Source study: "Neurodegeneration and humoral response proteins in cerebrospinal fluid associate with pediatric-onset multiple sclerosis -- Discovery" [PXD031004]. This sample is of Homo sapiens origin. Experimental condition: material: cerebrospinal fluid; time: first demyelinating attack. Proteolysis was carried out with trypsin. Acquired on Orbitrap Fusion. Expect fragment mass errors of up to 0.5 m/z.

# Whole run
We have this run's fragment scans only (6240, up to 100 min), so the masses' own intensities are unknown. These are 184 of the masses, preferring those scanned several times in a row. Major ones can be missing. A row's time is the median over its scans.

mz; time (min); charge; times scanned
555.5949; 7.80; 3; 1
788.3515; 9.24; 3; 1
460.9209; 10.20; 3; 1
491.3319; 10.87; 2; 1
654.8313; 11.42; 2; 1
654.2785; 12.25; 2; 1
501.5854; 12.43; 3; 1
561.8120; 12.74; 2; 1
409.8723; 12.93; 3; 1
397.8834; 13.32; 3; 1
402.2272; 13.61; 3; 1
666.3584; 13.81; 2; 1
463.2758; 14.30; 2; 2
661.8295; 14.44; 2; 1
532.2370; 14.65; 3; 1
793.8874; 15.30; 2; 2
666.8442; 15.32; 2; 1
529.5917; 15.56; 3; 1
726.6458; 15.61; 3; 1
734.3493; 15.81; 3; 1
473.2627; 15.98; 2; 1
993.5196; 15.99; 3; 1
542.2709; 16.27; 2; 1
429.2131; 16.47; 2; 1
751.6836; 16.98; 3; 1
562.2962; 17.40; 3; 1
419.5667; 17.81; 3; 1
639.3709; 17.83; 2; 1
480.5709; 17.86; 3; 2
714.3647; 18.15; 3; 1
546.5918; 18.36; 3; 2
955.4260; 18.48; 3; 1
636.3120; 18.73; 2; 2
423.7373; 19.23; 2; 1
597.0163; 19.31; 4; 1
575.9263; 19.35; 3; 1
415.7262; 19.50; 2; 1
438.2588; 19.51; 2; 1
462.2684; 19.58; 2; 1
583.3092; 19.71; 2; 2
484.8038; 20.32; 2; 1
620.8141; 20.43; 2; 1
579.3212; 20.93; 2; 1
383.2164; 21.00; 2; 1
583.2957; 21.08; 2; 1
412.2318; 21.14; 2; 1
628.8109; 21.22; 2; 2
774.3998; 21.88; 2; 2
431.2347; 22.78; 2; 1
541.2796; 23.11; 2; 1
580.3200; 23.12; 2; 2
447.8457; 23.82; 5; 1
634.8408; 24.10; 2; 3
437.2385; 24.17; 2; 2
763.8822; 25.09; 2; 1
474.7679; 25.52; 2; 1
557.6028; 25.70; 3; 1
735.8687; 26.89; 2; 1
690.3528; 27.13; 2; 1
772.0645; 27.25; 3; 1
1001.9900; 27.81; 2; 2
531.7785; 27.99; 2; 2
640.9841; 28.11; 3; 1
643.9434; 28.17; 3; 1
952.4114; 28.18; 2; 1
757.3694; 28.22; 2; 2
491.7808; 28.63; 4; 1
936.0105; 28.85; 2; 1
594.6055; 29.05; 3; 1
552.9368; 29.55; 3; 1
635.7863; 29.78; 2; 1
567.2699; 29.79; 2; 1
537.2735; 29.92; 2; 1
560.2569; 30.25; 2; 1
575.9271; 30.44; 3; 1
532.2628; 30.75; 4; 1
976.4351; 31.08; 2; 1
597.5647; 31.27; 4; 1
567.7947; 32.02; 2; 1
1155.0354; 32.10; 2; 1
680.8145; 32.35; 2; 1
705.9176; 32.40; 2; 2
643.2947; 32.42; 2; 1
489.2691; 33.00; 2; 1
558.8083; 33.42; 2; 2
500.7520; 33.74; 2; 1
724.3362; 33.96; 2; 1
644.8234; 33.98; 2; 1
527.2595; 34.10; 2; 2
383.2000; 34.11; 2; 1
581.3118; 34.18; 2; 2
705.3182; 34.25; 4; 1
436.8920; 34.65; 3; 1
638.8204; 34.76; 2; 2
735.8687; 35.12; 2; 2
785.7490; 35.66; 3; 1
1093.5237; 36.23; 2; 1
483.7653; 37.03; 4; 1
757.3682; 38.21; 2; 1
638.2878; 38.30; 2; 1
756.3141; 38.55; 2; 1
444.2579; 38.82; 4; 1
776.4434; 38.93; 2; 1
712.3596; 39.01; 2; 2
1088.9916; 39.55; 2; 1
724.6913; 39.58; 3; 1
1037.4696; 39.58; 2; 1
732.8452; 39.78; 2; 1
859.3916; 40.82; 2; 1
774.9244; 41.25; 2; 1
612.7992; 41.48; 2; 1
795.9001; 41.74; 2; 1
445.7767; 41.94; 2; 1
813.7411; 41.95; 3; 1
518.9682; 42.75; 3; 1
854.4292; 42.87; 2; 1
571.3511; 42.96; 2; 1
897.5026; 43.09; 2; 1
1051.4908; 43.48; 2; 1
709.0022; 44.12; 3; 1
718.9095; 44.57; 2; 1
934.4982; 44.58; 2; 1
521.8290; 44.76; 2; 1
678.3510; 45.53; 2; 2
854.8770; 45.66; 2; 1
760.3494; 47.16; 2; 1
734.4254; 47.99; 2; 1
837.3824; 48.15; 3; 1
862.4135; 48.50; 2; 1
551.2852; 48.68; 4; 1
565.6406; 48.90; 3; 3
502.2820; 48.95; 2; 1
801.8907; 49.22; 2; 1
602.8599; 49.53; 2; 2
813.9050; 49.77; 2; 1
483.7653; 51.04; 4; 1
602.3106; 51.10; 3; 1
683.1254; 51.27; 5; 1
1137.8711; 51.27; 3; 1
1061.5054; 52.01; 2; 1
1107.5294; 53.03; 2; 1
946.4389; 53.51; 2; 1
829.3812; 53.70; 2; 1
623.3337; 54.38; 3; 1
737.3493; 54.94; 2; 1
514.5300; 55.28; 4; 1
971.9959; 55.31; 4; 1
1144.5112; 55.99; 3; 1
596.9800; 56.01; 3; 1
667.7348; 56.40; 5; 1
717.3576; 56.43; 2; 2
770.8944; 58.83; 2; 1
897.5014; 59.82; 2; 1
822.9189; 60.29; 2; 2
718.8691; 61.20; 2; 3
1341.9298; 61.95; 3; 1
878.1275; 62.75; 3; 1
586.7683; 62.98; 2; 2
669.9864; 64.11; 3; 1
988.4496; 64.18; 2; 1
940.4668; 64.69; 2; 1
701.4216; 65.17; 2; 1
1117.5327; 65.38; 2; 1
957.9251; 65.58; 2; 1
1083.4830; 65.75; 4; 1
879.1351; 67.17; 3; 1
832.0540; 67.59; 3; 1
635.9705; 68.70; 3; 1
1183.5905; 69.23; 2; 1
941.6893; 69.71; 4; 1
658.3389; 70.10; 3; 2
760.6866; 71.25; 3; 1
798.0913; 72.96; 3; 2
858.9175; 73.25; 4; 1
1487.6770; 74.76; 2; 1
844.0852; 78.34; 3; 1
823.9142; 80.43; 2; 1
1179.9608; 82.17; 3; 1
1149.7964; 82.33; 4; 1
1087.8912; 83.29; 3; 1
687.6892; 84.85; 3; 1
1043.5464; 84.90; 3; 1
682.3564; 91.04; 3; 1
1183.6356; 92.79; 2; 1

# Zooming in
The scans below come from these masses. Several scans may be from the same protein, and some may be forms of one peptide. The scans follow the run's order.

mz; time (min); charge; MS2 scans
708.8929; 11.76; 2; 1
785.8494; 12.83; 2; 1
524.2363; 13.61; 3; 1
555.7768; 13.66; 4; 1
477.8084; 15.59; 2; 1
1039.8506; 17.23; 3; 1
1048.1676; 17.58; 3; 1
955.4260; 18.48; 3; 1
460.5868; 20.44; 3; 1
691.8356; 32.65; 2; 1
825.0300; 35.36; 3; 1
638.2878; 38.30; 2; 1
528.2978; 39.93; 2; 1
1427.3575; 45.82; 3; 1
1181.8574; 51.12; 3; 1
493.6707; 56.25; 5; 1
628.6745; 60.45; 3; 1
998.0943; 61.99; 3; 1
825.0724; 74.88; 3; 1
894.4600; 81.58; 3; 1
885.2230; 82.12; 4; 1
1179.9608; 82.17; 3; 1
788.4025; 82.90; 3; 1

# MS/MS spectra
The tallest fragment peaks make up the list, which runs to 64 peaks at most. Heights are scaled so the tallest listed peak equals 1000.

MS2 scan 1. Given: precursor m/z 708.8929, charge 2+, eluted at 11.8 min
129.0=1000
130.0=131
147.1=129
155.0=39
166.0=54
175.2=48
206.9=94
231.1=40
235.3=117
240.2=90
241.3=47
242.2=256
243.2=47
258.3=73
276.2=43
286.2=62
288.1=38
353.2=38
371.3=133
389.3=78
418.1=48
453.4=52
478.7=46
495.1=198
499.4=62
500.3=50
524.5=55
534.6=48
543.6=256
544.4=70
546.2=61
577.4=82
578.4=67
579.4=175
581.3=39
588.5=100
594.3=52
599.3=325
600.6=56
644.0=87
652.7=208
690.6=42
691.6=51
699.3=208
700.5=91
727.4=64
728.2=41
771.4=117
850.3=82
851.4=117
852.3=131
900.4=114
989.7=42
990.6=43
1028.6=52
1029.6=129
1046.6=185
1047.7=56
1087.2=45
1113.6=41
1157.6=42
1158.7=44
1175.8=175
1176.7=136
Call: KELGTAGLYLHSK, more likely than not
Peak labels: 129.0: y1-H2O, 147.1: y1, 240.2: b2-H2O, 258.3: b2, 371.3: y3 or b3, 989.7: y9, 1029.6: b10-NH3 or y10-NH3, 1046.6: y10 or b10

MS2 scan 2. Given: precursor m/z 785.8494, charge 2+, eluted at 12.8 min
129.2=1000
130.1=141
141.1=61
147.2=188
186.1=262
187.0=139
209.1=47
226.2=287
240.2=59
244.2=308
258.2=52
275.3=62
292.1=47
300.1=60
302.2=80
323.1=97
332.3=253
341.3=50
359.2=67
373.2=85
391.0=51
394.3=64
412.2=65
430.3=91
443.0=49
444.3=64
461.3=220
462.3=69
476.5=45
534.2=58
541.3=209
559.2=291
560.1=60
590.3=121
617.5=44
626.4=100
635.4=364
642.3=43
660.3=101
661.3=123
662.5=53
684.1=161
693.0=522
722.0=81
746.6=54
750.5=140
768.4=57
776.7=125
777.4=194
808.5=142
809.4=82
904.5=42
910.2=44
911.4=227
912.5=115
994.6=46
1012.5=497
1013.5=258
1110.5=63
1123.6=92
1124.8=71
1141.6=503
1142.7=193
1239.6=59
Call: VDSDC[Carbamidomethyl]EGFVTWQK, almost certain
Peak labels: 129.2: y1-H2O, 147.2: y1, 258.2: y2-NH3, 275.3: y2, 302.2: b3, 444.3: y3-NH3, 461.3: y3, 462.3: y3 isotope, 559.2: b5-H2O, 560.1: b5-H2O isotope, 626.4: y10-H2O++, 635.4: y10++, 661.3: y5, 662.5: y5 isotope, 776.7: precursor-H2O++, 808.5: y6, 809.4: y6 isotope, 910.2: b8, 994.6: y8, 1110.5: b10

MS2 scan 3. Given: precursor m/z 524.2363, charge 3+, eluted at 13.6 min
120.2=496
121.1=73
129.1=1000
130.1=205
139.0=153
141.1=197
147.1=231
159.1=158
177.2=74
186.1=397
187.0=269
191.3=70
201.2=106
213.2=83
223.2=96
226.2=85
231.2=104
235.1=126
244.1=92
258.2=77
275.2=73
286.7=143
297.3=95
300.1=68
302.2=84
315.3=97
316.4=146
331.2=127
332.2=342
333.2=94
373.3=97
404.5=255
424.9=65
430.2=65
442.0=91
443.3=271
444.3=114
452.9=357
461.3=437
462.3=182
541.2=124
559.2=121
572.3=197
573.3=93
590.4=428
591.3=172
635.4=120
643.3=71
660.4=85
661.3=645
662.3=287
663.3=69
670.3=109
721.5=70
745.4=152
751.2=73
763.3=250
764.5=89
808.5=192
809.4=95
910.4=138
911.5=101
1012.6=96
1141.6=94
Same neutral mass as scan 2, at another charge. The peaks in common include that scan's b3, b8, y1, y2, y3, y5, y6 and y10++.
Call: VDSDC[Carbamidomethyl]EGFVTWQK, highly likely
Peak labels: 120.2: immonium F, 129.1: y1-H2O, 147.1: y1, 159.1: immonium W, 231.2: y3++, 258.2: y2-NH3, 275.2: y2, 302.2: b3, 331.2: y5++, 373.3: b7-H2O++, 443.3: y3-H2O, 461.3: y3, 462.3: y3 isotope, 559.2: b5-H2O, 635.4: y10++, 643.3: y5-H2O, 661.3: y5, 662.3: y5 isotope, 763.3: b7, 764.5: b7 isotope, 808.5: y6, 809.4: y6 isotope, 910.4: b8, 911.5: b8 isotope

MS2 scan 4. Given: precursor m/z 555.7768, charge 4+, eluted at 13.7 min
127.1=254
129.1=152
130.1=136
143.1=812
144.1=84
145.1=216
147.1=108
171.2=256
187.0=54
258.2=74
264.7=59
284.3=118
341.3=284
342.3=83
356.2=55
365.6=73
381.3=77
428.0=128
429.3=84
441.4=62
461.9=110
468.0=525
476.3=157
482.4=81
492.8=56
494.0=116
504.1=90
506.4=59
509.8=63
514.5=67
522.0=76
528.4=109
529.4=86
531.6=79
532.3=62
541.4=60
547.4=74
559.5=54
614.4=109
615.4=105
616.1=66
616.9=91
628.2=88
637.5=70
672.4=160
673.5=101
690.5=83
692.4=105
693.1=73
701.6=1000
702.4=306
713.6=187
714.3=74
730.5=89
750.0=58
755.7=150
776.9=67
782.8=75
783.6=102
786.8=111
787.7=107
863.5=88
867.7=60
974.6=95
Call: GLGGGLLNLNDASSSGPTDLSM[Oxidation]K, highly likely
Peak labels: 129.1: y1-H2O, 143.1: a2, 147.1: y1, 171.2: b2, 381.3: y3, 476.3: y4-H2O or y9++, 692.4: y6-H2O, 713.6: y14++

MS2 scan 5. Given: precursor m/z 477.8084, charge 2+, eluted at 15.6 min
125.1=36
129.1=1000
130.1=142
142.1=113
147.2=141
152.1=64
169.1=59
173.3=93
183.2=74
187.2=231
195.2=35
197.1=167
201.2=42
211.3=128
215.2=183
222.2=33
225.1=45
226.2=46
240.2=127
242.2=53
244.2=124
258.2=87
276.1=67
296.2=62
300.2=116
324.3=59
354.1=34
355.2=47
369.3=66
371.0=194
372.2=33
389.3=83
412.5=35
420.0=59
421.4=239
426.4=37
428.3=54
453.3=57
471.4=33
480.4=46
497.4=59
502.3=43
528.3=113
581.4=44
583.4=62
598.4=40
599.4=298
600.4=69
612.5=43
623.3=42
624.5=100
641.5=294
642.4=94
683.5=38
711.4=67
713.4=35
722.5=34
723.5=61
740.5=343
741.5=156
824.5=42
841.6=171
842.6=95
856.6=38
Call: QLLSRLPK, less likely; alternatively QILSRLPK, less likely; alternatively LQLSRLPK, less likely; alternatively LKNPQKVK, less likely
Peak labels for the first candidate: 129.1: y1-H2O, 147.2: y1, 225.1: b2-NH3, 226.2: y2-H2O, 242.2: b2, 244.2: y2, 355.2: b3, 581.4: b5-NH3, 583.4: y5-NH3, 598.4: b5, 683.5: a6, 711.4: b6, 713.4: y6

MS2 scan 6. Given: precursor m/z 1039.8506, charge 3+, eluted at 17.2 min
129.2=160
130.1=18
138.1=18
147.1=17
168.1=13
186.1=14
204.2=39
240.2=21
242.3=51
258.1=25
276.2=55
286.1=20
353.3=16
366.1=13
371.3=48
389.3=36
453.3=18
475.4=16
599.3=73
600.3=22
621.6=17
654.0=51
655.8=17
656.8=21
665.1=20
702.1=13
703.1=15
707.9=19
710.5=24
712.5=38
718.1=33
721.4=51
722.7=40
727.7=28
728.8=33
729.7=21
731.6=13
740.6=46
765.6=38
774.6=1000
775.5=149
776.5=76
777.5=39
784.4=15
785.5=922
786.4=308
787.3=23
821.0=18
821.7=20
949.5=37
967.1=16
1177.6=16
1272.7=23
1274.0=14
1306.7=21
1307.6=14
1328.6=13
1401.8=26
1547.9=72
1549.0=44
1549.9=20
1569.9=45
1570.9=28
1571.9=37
Call: AYHGAAYLKGYVYIIGGFDSVDYFNSVK, about even
Peak labels: 129.2: y1-H2O, 286.1: b6++, 765.6: y14-H2O++, 774.6: y14++, 785.5: b14++, 1547.9: y14, 1549.0: y14 isotope

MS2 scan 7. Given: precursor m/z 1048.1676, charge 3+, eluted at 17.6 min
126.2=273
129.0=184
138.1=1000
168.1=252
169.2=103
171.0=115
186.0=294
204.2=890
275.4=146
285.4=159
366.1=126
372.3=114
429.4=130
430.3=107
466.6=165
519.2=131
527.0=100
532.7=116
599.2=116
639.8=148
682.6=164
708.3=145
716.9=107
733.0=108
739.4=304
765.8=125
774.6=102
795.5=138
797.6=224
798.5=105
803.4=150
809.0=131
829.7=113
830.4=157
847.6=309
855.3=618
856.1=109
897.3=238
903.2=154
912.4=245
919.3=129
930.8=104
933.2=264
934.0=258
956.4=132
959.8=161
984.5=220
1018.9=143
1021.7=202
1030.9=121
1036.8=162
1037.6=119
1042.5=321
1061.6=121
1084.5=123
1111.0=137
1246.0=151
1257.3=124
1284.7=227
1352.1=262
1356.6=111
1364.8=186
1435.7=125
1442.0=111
Call: DGSPGGKGDRGENGSPGAPGAPGHPGPPGPVGPAGK, highly likely
Peak labels: 138.1: y3++, 204.2: y2, 275.4: y3, 372.3: y4, 429.4: y5, 599.2: b7, 682.6: y8, 739.4: y26+++, 847.6: b19++, 984.5: b11, 1030.9: y12, 1042.5: precursor-H2O+++, 1284.7: b14

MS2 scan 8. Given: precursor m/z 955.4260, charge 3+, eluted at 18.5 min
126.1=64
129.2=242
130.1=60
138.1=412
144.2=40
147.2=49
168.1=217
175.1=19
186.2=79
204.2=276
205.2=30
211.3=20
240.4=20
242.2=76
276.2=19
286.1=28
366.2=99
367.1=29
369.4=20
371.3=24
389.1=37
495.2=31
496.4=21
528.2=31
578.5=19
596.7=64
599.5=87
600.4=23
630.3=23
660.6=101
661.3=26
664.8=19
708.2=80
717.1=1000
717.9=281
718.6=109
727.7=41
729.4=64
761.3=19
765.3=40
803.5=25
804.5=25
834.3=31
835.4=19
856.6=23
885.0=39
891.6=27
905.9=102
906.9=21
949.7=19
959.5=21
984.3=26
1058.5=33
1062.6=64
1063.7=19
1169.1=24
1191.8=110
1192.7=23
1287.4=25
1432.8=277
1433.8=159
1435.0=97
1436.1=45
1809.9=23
Call: DC[Carbamidomethyl]SQEDNNVEGLAHLMM[Oxidation]GDQGKSKGK, about even; alternatively DC[Carbamidomethyl]SQEDNNVEGLAHLM[Oxidation]MGDQGKSKGK, about even
Peak labels for the first candidate: 129.2: y1-H2O, 147.2: y1, 186.2: y2-H2O, 204.2: y2, 276.2: b2, 708.2: b13-H2O++ or y13-H2O++, 717.1: y13++ or b13++, 1062.6: b9, 1063.7: b9 isotope, 1191.8: b10, 1192.7: b10 isotope, 1432.8: y13 or b13

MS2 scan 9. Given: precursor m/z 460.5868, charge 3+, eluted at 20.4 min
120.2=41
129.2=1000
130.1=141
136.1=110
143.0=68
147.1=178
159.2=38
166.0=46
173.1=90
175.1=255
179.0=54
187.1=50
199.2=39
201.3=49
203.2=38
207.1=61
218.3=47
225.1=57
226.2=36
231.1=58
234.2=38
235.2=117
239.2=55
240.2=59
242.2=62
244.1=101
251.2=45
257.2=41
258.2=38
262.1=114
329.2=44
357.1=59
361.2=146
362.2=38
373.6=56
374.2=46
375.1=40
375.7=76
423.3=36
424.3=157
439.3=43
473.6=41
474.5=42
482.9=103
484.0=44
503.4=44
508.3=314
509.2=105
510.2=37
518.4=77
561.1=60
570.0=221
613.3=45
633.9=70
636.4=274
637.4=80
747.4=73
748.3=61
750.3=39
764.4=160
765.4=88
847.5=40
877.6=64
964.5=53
Call: LKCASLQKFGER, almost certain
Peak labels: 173.1: b3++, 175.1: y1, 242.2: b2, 361.2: y3, 362.2: y3 isotope, 439.3: y7++, 482.9: y8++, 503.4: b5, 508.3: y4, 509.2: y4 isotope, 518.4: y9++, 570.0: y10++, 633.9: y11++, 636.4: y5, 637.4: y5 isotope, 747.4: y6-NH3, 764.4: y6, 765.4: y6 isotope, 877.6: y7, 964.5: y8

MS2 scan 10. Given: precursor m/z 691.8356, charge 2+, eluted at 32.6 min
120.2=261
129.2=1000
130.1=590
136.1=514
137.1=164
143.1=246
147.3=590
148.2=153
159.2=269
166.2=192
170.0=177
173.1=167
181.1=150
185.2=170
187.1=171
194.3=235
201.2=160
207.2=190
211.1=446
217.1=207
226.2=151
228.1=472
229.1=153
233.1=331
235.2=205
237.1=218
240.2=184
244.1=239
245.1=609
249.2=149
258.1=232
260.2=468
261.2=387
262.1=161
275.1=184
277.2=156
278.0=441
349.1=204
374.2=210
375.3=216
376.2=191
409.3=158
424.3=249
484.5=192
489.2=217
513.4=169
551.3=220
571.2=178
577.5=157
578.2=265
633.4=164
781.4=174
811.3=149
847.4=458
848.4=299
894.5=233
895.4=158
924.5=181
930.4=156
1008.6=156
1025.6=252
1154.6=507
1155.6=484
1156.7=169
Call: KMNNVYEEEVK, more likely than not; alternatively NMQDLVEDYKK, less likely
Peak labels for the first candidate: 129.2: y1-H2O, 136.1: immonium Y, 147.3: y1, 228.1: y2-H2O, 260.2: b2, 374.2: b3, 375.3: y3, 633.4: y5, 1008.6: b8

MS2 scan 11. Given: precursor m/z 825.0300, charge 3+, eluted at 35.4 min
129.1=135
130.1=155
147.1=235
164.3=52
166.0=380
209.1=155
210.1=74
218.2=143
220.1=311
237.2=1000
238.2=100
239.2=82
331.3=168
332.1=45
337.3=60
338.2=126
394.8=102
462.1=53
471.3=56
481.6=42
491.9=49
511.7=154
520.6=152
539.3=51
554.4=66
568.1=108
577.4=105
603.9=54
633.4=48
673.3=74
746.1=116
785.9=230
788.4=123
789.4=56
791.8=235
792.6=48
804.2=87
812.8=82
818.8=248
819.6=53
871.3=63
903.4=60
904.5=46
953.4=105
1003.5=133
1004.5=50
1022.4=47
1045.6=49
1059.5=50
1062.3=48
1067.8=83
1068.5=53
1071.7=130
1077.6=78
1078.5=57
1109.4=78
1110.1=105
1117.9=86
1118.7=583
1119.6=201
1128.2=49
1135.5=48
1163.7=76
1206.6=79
Call: RNSISDDDTDSEDELRM[Oxidation]M[Oxidation]IAK, almost certain
Peak labels: 129.1: y1-H2O or a1, 130.1: y1-NH3, 147.1: y1, 166.0: y3++, 218.2: y2, 331.3: y3, 337.3: b6++, 394.8: b7++, 471.3: b4, 603.9: b11++, 673.3: b6, 785.9: y13++, 788.4: b7, 789.4: b7 isotope, 903.4: b8, 1206.6: b11

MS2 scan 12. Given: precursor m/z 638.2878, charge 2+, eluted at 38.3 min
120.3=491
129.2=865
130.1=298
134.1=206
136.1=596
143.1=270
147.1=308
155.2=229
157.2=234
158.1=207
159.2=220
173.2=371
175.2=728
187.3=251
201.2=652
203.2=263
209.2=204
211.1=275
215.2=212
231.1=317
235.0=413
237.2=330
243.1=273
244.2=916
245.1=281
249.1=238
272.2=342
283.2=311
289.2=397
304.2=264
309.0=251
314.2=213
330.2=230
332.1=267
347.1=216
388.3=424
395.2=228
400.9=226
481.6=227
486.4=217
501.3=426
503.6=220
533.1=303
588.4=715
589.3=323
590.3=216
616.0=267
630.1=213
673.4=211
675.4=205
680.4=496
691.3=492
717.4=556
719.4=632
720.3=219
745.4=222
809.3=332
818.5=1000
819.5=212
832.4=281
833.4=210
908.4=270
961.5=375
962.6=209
Call: unknown

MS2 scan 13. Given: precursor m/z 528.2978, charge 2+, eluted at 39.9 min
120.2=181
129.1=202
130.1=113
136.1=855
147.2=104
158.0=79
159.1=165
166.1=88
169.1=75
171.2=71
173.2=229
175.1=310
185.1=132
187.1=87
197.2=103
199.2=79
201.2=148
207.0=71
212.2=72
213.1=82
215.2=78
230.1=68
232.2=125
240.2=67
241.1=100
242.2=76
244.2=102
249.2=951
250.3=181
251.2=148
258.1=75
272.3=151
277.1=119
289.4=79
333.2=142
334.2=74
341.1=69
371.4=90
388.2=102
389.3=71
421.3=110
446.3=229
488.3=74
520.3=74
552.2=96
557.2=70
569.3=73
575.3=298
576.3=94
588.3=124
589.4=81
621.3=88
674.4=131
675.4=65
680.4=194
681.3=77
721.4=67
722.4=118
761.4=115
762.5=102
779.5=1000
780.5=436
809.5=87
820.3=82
Call: YIGTTVFVR, almost certain
Peak labels: 120.2: immonium F, 158.0: y1-NH3, 175.1: y1, 249.2: a2, 277.1: b2, 421.3: y3, 520.3: y4, 621.3: y5, 722.4: y6, 761.4: y7-H2O, 779.5: y7, 780.5: y7 isotope

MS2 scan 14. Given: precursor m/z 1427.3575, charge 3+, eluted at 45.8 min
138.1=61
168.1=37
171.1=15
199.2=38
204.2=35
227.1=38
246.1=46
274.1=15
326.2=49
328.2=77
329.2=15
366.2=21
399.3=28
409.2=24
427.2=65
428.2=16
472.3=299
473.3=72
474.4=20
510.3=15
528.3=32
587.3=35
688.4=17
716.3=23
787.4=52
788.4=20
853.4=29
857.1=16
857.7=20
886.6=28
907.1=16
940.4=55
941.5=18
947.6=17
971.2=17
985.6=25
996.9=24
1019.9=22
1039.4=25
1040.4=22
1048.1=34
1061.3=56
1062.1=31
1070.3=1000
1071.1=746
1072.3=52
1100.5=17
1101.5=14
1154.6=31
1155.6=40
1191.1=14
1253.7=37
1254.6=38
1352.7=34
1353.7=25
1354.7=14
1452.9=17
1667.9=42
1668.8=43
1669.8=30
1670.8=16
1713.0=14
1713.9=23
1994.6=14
Call: TPEVTC[Carbamidomethyl]VVVDVSHEDPEVQFNWYVDGVEVHNAKTKPR, highly likely
Peak labels: 199.2: b2, 328.2: b3, 399.3: a4, 409.2: b4-H2O, 427.2: b4, 428.2: b4 isotope, 528.3: b5, 688.4: b6, 787.4: b7, 788.4: b7 isotope, 886.6: b8, 985.6: b9, 996.9: b18++, 1100.5: b10, 1101.5: b10 isotope, 1667.9: b15, 1668.8: b15 isotope, 1713.0: y15

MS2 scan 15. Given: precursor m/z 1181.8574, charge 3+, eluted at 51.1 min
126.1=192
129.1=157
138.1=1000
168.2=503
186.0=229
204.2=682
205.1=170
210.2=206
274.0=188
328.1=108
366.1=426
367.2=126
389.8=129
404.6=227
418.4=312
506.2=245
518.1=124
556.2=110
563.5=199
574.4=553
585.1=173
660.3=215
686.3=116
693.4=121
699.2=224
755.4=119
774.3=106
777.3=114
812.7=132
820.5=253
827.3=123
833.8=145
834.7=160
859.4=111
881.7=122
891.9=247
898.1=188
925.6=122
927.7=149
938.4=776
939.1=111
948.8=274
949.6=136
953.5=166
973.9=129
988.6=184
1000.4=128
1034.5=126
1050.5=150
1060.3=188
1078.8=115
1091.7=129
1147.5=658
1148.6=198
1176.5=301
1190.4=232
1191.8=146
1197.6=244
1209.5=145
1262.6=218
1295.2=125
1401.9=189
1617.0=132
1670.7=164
Call: C[Carbamidomethyl]LPFFNDRPWRRATAESASEC[Carbamidomethyl]LPC[Carbamidomethyl]DC[Carbamidomethyl]NGR selected as M+1, about even
Peak labels: 274.0: b2, 506.2: y4, 518.1: b4, 574.4: b9++, 1050.5: b8, 1147.5: b9, 1148.6: b9 isotope

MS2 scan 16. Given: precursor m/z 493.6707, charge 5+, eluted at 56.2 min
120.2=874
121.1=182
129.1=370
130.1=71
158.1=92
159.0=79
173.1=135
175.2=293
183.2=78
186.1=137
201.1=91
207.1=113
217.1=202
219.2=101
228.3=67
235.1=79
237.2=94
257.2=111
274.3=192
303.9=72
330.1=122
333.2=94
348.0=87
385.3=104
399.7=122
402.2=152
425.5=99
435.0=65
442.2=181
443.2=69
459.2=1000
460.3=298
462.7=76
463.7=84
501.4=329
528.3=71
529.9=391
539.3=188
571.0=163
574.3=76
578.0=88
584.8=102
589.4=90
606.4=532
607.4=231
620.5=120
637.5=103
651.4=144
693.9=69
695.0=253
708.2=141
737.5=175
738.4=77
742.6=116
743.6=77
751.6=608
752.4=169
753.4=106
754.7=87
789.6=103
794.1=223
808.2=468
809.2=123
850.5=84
Call: LSFVKVDSHFRQGIPFFGQVR, almost certain
Peak labels: 120.2: immonium F, 158.1: y1-NH3, 173.1: a2, 175.2: y1, 183.2: b2-H2O, 201.1: b2, 257.2: y2-NH3, 274.3: y2, 303.9: y5++, 402.2: y3, 442.2: y4-NH3, 443.2: y4-NH3 isotope, 459.2: y4, 460.3: y4 isotope, 501.4: b13+++, 589.4: y5-NH3, 606.4: y5, 607.4: y5 isotope, 742.6: b13-H2O++, 751.6: b13++, 753.4: y6, 789.6: b7, 808.2: b14++, 850.5: y7

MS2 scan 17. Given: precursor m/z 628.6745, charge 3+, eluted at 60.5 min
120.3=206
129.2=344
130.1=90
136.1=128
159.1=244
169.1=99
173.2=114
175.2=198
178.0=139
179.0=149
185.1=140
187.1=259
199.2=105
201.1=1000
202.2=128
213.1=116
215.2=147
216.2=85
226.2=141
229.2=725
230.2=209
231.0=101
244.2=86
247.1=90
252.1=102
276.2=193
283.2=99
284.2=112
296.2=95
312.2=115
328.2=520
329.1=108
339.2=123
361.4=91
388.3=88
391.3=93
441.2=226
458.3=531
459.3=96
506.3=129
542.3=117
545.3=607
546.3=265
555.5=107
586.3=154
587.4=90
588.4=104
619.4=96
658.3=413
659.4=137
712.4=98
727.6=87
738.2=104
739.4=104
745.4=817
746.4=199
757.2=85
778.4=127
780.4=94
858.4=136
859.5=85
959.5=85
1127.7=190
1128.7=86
Call: not identified

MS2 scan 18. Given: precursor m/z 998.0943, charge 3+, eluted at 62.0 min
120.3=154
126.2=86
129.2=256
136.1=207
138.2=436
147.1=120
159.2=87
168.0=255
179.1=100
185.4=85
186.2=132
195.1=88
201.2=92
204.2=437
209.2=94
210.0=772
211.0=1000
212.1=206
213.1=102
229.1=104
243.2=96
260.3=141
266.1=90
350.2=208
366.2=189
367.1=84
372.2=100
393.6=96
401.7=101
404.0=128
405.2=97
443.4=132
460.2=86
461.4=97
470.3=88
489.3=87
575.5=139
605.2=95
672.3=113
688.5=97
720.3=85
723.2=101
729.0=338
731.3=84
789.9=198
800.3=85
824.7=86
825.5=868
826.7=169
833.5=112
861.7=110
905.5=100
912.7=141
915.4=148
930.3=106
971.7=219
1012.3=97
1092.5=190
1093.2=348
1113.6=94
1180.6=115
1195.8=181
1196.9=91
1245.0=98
Call: QGERMGLTGEPEGLNDGEWEQEDMER, about even; alternatively NPC[Carbamidomethyl]ANGGLC[Carbamidomethyl]TVLAPGEVGC[Carbamidomethyl]DC[Carbamidomethyl]SHTGFGGK, less likely
Peak labels for the first candidate: 159.2: immonium W, 168.0: b2-H2O, 186.2: b2, 825.5: y13++, 930.3: b9, 1093.2: b20++

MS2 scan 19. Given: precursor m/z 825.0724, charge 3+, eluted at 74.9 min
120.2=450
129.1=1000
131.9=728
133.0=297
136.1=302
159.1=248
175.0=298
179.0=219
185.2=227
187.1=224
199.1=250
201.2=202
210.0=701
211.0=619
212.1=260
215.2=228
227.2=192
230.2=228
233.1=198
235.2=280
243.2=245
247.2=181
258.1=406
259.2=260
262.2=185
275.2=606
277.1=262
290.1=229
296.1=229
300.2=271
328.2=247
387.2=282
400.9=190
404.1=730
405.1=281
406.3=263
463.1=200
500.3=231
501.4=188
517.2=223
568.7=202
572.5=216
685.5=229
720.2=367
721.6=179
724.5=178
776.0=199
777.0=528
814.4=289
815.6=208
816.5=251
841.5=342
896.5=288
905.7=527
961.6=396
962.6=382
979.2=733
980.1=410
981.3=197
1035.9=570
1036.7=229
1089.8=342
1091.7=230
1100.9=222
Call: QEVM[Oxidation]SSFLPEGGC[Carbamidomethyl]YELLTVIGK, about even
Peak labels: 120.2: immonium F, 136.1: immonium Y, 258.1: b2, 720.2: b13++ or y13++, 979.2: b17++, 1035.9: y9

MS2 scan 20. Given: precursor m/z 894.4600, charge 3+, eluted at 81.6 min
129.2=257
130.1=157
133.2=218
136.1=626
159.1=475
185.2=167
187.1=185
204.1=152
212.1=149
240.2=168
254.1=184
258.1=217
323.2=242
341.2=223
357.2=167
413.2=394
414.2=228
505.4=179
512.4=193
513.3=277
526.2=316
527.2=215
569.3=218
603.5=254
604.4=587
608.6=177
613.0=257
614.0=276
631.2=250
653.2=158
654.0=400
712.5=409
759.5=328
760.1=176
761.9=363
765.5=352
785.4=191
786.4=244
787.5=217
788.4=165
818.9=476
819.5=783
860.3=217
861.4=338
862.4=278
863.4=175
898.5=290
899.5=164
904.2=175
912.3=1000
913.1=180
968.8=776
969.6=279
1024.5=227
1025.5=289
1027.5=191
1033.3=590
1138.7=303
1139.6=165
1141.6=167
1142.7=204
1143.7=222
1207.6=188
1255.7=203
Call: NKPGVYTKVC[Carbamidomethyl]NYVNWIQQTIAAN, highly likely
Peak labels: 133.2: y1, 136.1: immonium Y, 159.1: immonium W, 187.1: y2-NH3, 204.1: y2, 258.1: y3-NH3, 323.2: b3-NH3, 765.5: b19+++, 819.5: b14++, 912.3: b15++, 968.8: b16++, 1027.5: y9-NH3, 1033.3: b17++, 1138.7: b19-H2O++, 1141.6: y10-NH3

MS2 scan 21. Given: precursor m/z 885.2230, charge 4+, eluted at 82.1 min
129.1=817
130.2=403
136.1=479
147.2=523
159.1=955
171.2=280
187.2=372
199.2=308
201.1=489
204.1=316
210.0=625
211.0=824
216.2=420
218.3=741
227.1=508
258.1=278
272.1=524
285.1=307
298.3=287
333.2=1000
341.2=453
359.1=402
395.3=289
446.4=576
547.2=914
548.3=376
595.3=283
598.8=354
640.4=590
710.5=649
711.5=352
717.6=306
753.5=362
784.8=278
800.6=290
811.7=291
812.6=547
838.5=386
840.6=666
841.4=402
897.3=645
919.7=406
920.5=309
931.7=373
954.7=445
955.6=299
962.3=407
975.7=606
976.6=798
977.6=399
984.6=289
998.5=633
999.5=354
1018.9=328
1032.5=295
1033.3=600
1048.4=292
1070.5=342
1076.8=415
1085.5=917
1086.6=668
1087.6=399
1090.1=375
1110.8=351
Call: TGISPLALIKGMTRPLSTLISSSQSC[Carbamidomethyl]QYTLDAK, almost certain
Peak labels: 129.1: y1-H2O, 136.1: immonium Y, 147.2: y1, 159.1: b2, 218.3: y2, 333.2: y3, 446.4: y4, 547.2: y5, 548.3: y5 isotope, 640.4: b7, 710.5: y6, 711.5: y6 isotope, 753.5: b8, 838.5: y7, 919.7: b18++, 998.5: y8, 999.5: y8 isotope, 1032.5: b20++, 1085.5: y9, 1086.6: y9 isotope

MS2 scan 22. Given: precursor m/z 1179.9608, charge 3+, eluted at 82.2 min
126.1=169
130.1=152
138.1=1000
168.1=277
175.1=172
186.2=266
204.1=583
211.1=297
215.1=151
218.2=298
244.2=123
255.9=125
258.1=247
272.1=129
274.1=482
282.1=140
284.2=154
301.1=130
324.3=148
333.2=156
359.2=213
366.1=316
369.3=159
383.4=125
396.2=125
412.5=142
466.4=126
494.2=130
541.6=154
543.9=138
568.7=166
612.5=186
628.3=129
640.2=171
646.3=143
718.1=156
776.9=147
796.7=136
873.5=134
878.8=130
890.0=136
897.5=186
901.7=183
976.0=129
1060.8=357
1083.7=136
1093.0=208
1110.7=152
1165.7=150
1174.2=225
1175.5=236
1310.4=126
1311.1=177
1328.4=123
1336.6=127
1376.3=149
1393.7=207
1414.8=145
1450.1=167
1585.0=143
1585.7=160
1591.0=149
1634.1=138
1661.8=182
Same neutral mass as scan 21, in a different charge state and at about the same time. Shared peaks include scan 21's b7, y2 and y3.
Call: TGISPLALIKGMTRPLSTLISSSQSC[Carbamidomethyl]QYTLDAK, highly likely
Peak labels: 130.1: y1-NH3, 218.2: y2, 244.2: a3, 272.1: b3, 274.1: y5++, 333.2: y3, 359.2: b4, 640.2: b7, 901.7: y16++, 976.0: b19++, 1060.8: y29+++, 1110.7: b22-H2O++, 1165.7: b12-NH3, 1174.2: precursor-H2O+++, 1336.6: y24++, 1414.8: b27++, 1450.1: y26++, 1634.1: y30++

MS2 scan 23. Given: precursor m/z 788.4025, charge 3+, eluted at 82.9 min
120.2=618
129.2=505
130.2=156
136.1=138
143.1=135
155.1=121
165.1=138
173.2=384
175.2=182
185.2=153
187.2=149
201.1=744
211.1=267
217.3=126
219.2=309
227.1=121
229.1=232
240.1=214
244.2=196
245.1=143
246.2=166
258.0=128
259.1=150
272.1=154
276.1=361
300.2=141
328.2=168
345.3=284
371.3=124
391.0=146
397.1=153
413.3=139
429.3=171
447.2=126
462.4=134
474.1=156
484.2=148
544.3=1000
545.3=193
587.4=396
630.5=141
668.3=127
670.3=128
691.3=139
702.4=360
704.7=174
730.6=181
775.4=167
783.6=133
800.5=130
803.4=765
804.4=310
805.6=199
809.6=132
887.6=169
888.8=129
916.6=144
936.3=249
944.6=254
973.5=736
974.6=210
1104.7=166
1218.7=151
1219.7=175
Call: AEFQDALEKLNMGITDLQ[Deamidated]GLR, almost certain
Peak labels: 120.2: immonium F, 173.2: a2 or y3++, 175.2: y1, 201.1: b2, 328.2: y3-NH3, 345.3: y3, 587.4: y5, 630.5: b11++, 702.4: y6, 730.6: y13++, 775.4: b7, 803.4: y7, 804.4: y7 isotope, 916.6: y8, 944.6: y17++, 973.5: y9, 974.6: y9 isotope, 1104.7: y10, 1218.7: y11

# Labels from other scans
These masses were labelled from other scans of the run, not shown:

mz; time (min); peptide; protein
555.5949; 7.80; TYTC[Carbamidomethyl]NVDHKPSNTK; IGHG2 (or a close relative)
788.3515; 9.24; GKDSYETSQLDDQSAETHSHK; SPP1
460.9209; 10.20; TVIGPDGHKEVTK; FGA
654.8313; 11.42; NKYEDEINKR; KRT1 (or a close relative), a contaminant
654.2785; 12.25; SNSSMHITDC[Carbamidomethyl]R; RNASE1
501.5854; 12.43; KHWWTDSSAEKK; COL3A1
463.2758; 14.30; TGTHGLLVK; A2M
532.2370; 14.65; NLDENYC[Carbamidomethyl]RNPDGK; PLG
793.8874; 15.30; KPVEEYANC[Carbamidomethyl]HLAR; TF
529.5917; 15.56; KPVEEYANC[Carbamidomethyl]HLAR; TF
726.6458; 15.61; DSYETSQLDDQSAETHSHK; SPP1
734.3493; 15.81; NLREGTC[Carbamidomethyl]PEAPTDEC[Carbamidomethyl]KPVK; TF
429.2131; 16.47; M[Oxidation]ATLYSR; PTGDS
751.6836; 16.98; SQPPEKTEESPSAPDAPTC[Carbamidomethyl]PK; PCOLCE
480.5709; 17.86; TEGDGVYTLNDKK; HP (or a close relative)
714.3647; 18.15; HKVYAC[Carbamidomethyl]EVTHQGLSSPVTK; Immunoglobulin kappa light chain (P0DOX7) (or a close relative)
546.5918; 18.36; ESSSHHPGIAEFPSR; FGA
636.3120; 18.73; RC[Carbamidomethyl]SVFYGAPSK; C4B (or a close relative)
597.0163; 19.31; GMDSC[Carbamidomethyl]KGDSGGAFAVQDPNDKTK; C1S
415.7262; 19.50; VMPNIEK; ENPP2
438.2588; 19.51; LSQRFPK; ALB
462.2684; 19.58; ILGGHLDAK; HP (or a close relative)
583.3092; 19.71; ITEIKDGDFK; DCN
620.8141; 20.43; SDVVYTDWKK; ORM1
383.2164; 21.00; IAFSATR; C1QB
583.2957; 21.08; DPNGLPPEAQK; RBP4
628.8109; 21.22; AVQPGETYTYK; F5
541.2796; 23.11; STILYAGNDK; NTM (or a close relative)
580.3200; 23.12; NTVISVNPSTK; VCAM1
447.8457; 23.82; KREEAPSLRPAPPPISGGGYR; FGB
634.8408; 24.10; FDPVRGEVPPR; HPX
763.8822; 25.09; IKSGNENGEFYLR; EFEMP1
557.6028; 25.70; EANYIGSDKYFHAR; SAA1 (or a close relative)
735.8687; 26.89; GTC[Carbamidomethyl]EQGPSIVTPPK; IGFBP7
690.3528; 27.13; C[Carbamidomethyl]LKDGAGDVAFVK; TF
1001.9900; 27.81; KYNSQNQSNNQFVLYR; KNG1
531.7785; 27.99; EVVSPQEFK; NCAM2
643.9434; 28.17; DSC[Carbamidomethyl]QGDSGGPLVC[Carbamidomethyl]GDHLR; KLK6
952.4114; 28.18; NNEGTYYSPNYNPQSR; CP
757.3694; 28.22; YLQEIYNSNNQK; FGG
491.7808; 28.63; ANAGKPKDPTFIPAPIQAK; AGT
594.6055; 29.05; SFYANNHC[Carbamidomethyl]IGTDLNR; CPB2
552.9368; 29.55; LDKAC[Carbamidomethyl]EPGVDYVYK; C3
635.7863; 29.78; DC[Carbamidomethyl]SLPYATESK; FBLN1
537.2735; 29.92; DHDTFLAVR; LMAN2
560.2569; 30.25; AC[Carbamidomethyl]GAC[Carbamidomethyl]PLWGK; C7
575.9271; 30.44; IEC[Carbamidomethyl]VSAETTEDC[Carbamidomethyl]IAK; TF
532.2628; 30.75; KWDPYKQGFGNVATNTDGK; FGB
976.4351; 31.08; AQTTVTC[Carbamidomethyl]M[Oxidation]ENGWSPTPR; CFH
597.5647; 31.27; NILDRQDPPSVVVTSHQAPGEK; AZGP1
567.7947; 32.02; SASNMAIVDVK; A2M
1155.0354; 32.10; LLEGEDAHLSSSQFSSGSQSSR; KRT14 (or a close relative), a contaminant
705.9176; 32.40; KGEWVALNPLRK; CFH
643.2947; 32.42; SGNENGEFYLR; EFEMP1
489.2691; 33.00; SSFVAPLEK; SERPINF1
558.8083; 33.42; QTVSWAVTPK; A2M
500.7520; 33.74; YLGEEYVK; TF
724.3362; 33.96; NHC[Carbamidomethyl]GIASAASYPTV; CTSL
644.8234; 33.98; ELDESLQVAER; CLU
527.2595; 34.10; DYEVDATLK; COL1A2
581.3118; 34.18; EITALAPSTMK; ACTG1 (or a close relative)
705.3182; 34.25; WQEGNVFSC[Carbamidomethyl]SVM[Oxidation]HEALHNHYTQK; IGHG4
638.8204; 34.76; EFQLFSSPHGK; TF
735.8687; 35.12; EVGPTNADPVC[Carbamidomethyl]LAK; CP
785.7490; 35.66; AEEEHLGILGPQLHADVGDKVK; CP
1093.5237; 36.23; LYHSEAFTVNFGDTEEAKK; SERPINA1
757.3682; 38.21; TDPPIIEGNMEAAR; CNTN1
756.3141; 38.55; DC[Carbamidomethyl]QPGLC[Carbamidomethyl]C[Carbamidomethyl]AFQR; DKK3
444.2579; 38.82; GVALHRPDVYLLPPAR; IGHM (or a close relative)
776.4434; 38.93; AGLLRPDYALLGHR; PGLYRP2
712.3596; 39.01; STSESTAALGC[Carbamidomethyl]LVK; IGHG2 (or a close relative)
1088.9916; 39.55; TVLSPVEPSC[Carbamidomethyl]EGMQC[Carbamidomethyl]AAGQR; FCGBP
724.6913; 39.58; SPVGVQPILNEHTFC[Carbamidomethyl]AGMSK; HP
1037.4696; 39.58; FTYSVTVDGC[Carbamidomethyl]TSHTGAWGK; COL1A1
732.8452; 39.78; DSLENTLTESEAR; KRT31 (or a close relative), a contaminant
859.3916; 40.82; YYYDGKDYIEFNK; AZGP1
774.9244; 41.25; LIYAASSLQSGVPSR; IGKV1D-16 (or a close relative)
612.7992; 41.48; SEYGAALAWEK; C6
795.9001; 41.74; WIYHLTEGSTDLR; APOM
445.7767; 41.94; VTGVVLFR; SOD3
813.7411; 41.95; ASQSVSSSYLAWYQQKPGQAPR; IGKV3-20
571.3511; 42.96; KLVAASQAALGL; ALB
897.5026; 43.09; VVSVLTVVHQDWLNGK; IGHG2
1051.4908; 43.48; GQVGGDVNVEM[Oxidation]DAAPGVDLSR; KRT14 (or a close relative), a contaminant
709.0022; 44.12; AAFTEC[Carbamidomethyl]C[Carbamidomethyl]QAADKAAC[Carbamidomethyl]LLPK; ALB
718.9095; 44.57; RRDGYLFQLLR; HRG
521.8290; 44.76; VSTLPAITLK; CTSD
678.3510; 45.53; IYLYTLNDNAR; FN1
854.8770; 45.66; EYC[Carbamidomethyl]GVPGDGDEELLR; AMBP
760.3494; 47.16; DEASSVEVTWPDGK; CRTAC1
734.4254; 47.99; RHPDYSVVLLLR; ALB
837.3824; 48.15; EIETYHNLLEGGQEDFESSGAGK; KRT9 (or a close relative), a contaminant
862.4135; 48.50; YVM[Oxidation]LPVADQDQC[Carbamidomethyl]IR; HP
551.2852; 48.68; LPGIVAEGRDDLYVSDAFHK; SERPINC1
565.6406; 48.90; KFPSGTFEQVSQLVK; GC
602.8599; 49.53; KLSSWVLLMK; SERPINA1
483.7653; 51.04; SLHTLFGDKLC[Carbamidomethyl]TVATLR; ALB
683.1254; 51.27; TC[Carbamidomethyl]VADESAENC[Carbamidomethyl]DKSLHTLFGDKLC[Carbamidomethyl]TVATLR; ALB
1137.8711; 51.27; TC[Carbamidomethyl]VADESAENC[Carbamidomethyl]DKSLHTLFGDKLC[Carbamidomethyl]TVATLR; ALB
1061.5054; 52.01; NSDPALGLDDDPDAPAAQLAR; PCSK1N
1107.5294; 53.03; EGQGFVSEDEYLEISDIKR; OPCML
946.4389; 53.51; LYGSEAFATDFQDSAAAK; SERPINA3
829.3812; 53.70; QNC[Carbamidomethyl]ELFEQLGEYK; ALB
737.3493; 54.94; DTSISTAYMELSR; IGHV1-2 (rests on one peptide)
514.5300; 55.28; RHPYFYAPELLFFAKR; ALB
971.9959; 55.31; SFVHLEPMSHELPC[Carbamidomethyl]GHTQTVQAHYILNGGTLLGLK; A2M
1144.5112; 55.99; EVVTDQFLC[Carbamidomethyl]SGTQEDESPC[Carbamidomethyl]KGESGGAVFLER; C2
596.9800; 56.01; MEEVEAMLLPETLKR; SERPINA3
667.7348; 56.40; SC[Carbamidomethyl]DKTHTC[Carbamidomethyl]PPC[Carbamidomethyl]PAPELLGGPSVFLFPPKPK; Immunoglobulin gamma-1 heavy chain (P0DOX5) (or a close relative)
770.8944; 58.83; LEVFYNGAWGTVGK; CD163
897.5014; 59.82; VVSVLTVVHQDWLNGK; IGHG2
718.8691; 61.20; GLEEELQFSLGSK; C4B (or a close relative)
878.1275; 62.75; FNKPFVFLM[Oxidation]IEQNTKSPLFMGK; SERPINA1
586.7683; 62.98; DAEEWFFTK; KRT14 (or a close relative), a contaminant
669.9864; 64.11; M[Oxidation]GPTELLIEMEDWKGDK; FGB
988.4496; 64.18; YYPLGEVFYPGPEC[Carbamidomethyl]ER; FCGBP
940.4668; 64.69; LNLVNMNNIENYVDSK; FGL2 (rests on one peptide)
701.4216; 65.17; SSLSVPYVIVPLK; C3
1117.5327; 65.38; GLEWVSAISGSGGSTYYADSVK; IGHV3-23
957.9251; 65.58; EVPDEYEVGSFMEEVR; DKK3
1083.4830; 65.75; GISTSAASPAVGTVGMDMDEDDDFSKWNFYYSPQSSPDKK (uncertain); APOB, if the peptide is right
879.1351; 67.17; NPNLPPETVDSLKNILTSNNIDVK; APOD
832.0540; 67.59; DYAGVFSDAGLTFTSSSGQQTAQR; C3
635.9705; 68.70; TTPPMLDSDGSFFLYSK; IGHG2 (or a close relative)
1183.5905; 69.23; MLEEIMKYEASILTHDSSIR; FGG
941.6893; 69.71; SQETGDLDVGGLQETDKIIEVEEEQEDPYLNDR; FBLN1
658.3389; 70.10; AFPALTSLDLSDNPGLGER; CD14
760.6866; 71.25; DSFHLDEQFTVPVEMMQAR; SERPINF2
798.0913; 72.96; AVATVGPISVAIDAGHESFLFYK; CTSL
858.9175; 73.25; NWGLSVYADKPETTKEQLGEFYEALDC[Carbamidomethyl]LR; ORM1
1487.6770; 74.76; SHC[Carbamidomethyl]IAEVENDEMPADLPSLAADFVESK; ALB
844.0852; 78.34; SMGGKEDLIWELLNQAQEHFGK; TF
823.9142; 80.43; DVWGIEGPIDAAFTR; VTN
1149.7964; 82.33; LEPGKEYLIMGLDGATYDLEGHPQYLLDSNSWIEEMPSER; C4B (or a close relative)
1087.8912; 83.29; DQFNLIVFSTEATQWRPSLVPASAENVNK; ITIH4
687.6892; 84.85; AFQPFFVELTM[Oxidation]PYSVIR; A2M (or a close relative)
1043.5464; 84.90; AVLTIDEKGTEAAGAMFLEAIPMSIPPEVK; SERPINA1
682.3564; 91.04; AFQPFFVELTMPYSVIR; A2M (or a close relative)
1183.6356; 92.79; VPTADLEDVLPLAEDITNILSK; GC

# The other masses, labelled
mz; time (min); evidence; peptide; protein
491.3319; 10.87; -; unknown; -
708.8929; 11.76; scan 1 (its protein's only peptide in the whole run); KELGTAGLYLHSK (uncertain); MAP4, if the peptide is right (rests on one peptide)
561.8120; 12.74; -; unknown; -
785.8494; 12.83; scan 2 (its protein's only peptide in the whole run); VDSDC[Carbamidomethyl]EGFVTWQK; EFCAB8 (rests on one peptide)
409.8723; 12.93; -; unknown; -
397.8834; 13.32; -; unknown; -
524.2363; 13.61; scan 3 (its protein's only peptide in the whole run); VDSDC[Carbamidomethyl]EGFVTWQK; EFCAB8 (rests on one peptide)
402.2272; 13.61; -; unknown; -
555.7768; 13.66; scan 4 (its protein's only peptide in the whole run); GLGGGLLNLNDASSSGPTDLSM[Oxidation]K; NOL4 (rests on one peptide)
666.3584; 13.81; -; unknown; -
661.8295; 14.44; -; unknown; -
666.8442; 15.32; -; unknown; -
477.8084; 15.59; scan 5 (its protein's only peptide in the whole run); QLLSRLPK (only a guess); EIF2AK4 (or a close relative), if the peptide is right (rests on one peptide)
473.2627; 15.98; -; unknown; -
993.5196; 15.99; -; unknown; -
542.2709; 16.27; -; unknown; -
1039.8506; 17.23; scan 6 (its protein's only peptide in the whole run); AYHGAAYLKGYVYIIGGFDSVDYFNSVK (uncertain); KLHL10, if the peptide is right (rests on one peptide)
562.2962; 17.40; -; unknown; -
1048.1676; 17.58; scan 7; DGSPGGKGDRGENGSPGAPGAPGHPGPPGPVGPAGK; COL3A1
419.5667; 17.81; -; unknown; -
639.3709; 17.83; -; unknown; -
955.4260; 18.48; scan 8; DC[Carbamidomethyl]SQEDNNVEGLAHLMM[Oxidation]GDQGKSKGK (site uncertain); NRXN1
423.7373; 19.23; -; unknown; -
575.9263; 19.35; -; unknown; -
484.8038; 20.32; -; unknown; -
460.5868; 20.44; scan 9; LKCASLQKFGER; ALB
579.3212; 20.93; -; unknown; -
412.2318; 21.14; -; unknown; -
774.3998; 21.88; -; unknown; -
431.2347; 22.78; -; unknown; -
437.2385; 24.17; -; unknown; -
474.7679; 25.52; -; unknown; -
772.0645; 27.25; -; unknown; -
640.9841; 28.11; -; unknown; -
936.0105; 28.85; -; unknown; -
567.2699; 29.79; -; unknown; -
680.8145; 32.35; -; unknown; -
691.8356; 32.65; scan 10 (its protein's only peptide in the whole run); KMNNVYEEEVK (uncertain); MYO3A, if the peptide is right (rests on one peptide)
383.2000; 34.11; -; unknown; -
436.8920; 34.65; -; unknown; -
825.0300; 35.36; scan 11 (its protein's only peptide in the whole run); RNSISDDDTDSEDELRM[Oxidation]M[Oxidation]IAK; NOL8 (rests on one peptide)
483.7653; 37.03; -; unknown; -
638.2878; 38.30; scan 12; unknown; -
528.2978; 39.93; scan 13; YIGTTVFVR; RGMB
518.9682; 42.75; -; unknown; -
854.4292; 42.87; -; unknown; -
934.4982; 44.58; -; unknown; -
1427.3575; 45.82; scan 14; TPEVTC[Carbamidomethyl]VVVDVSHEDPEVQFNWYVDGVEVHNAKTKPR; IGHG2
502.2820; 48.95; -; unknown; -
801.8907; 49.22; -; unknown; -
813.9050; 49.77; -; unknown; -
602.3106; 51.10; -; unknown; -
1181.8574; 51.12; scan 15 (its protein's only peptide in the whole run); C[Carbamidomethyl]LPFFNDRPWRRATAESASEC[Carbamidomethyl]LPC[Carbamidomethyl]DC[Carbamidomethyl]NGR selected as M+1 (uncertain); LAMC1, if the peptide is right (rests on one peptide)
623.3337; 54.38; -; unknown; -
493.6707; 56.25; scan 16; LSFVKVDSHFRQGIPFFGQVR; A2M
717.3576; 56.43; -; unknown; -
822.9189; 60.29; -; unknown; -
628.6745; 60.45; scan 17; unknown; -
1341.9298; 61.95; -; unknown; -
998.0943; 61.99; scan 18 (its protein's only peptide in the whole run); QGERMGLTGEPEGLNDGEWEQEDMER (only a guess); ARHGEF35 (or a close relative), if the peptide is right (rests on one peptide)
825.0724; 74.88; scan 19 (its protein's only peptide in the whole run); QEVM[Oxidation]SSFLPEGGC[Carbamidomethyl]YELLTVIGK (uncertain); STRADA, if the peptide is right (rests on one peptide)
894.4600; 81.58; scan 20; NKPGVYTKVC[Carbamidomethyl]NYVNWIQQTIAAN; Trypsin (P00761) of Sus scrofa, a contaminant
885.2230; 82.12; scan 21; TGISPLALIKGMTRPLSTLISSSQSC[Carbamidomethyl]QYTLDAK; APOB
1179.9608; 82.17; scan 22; TGISPLALIKGMTRPLSTLISSSQSC[Carbamidomethyl]QYTLDAK; APOB
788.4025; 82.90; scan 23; AEFQDALEKLNMGITDLQ[Deamidated]GLR; C4B (or a close relative)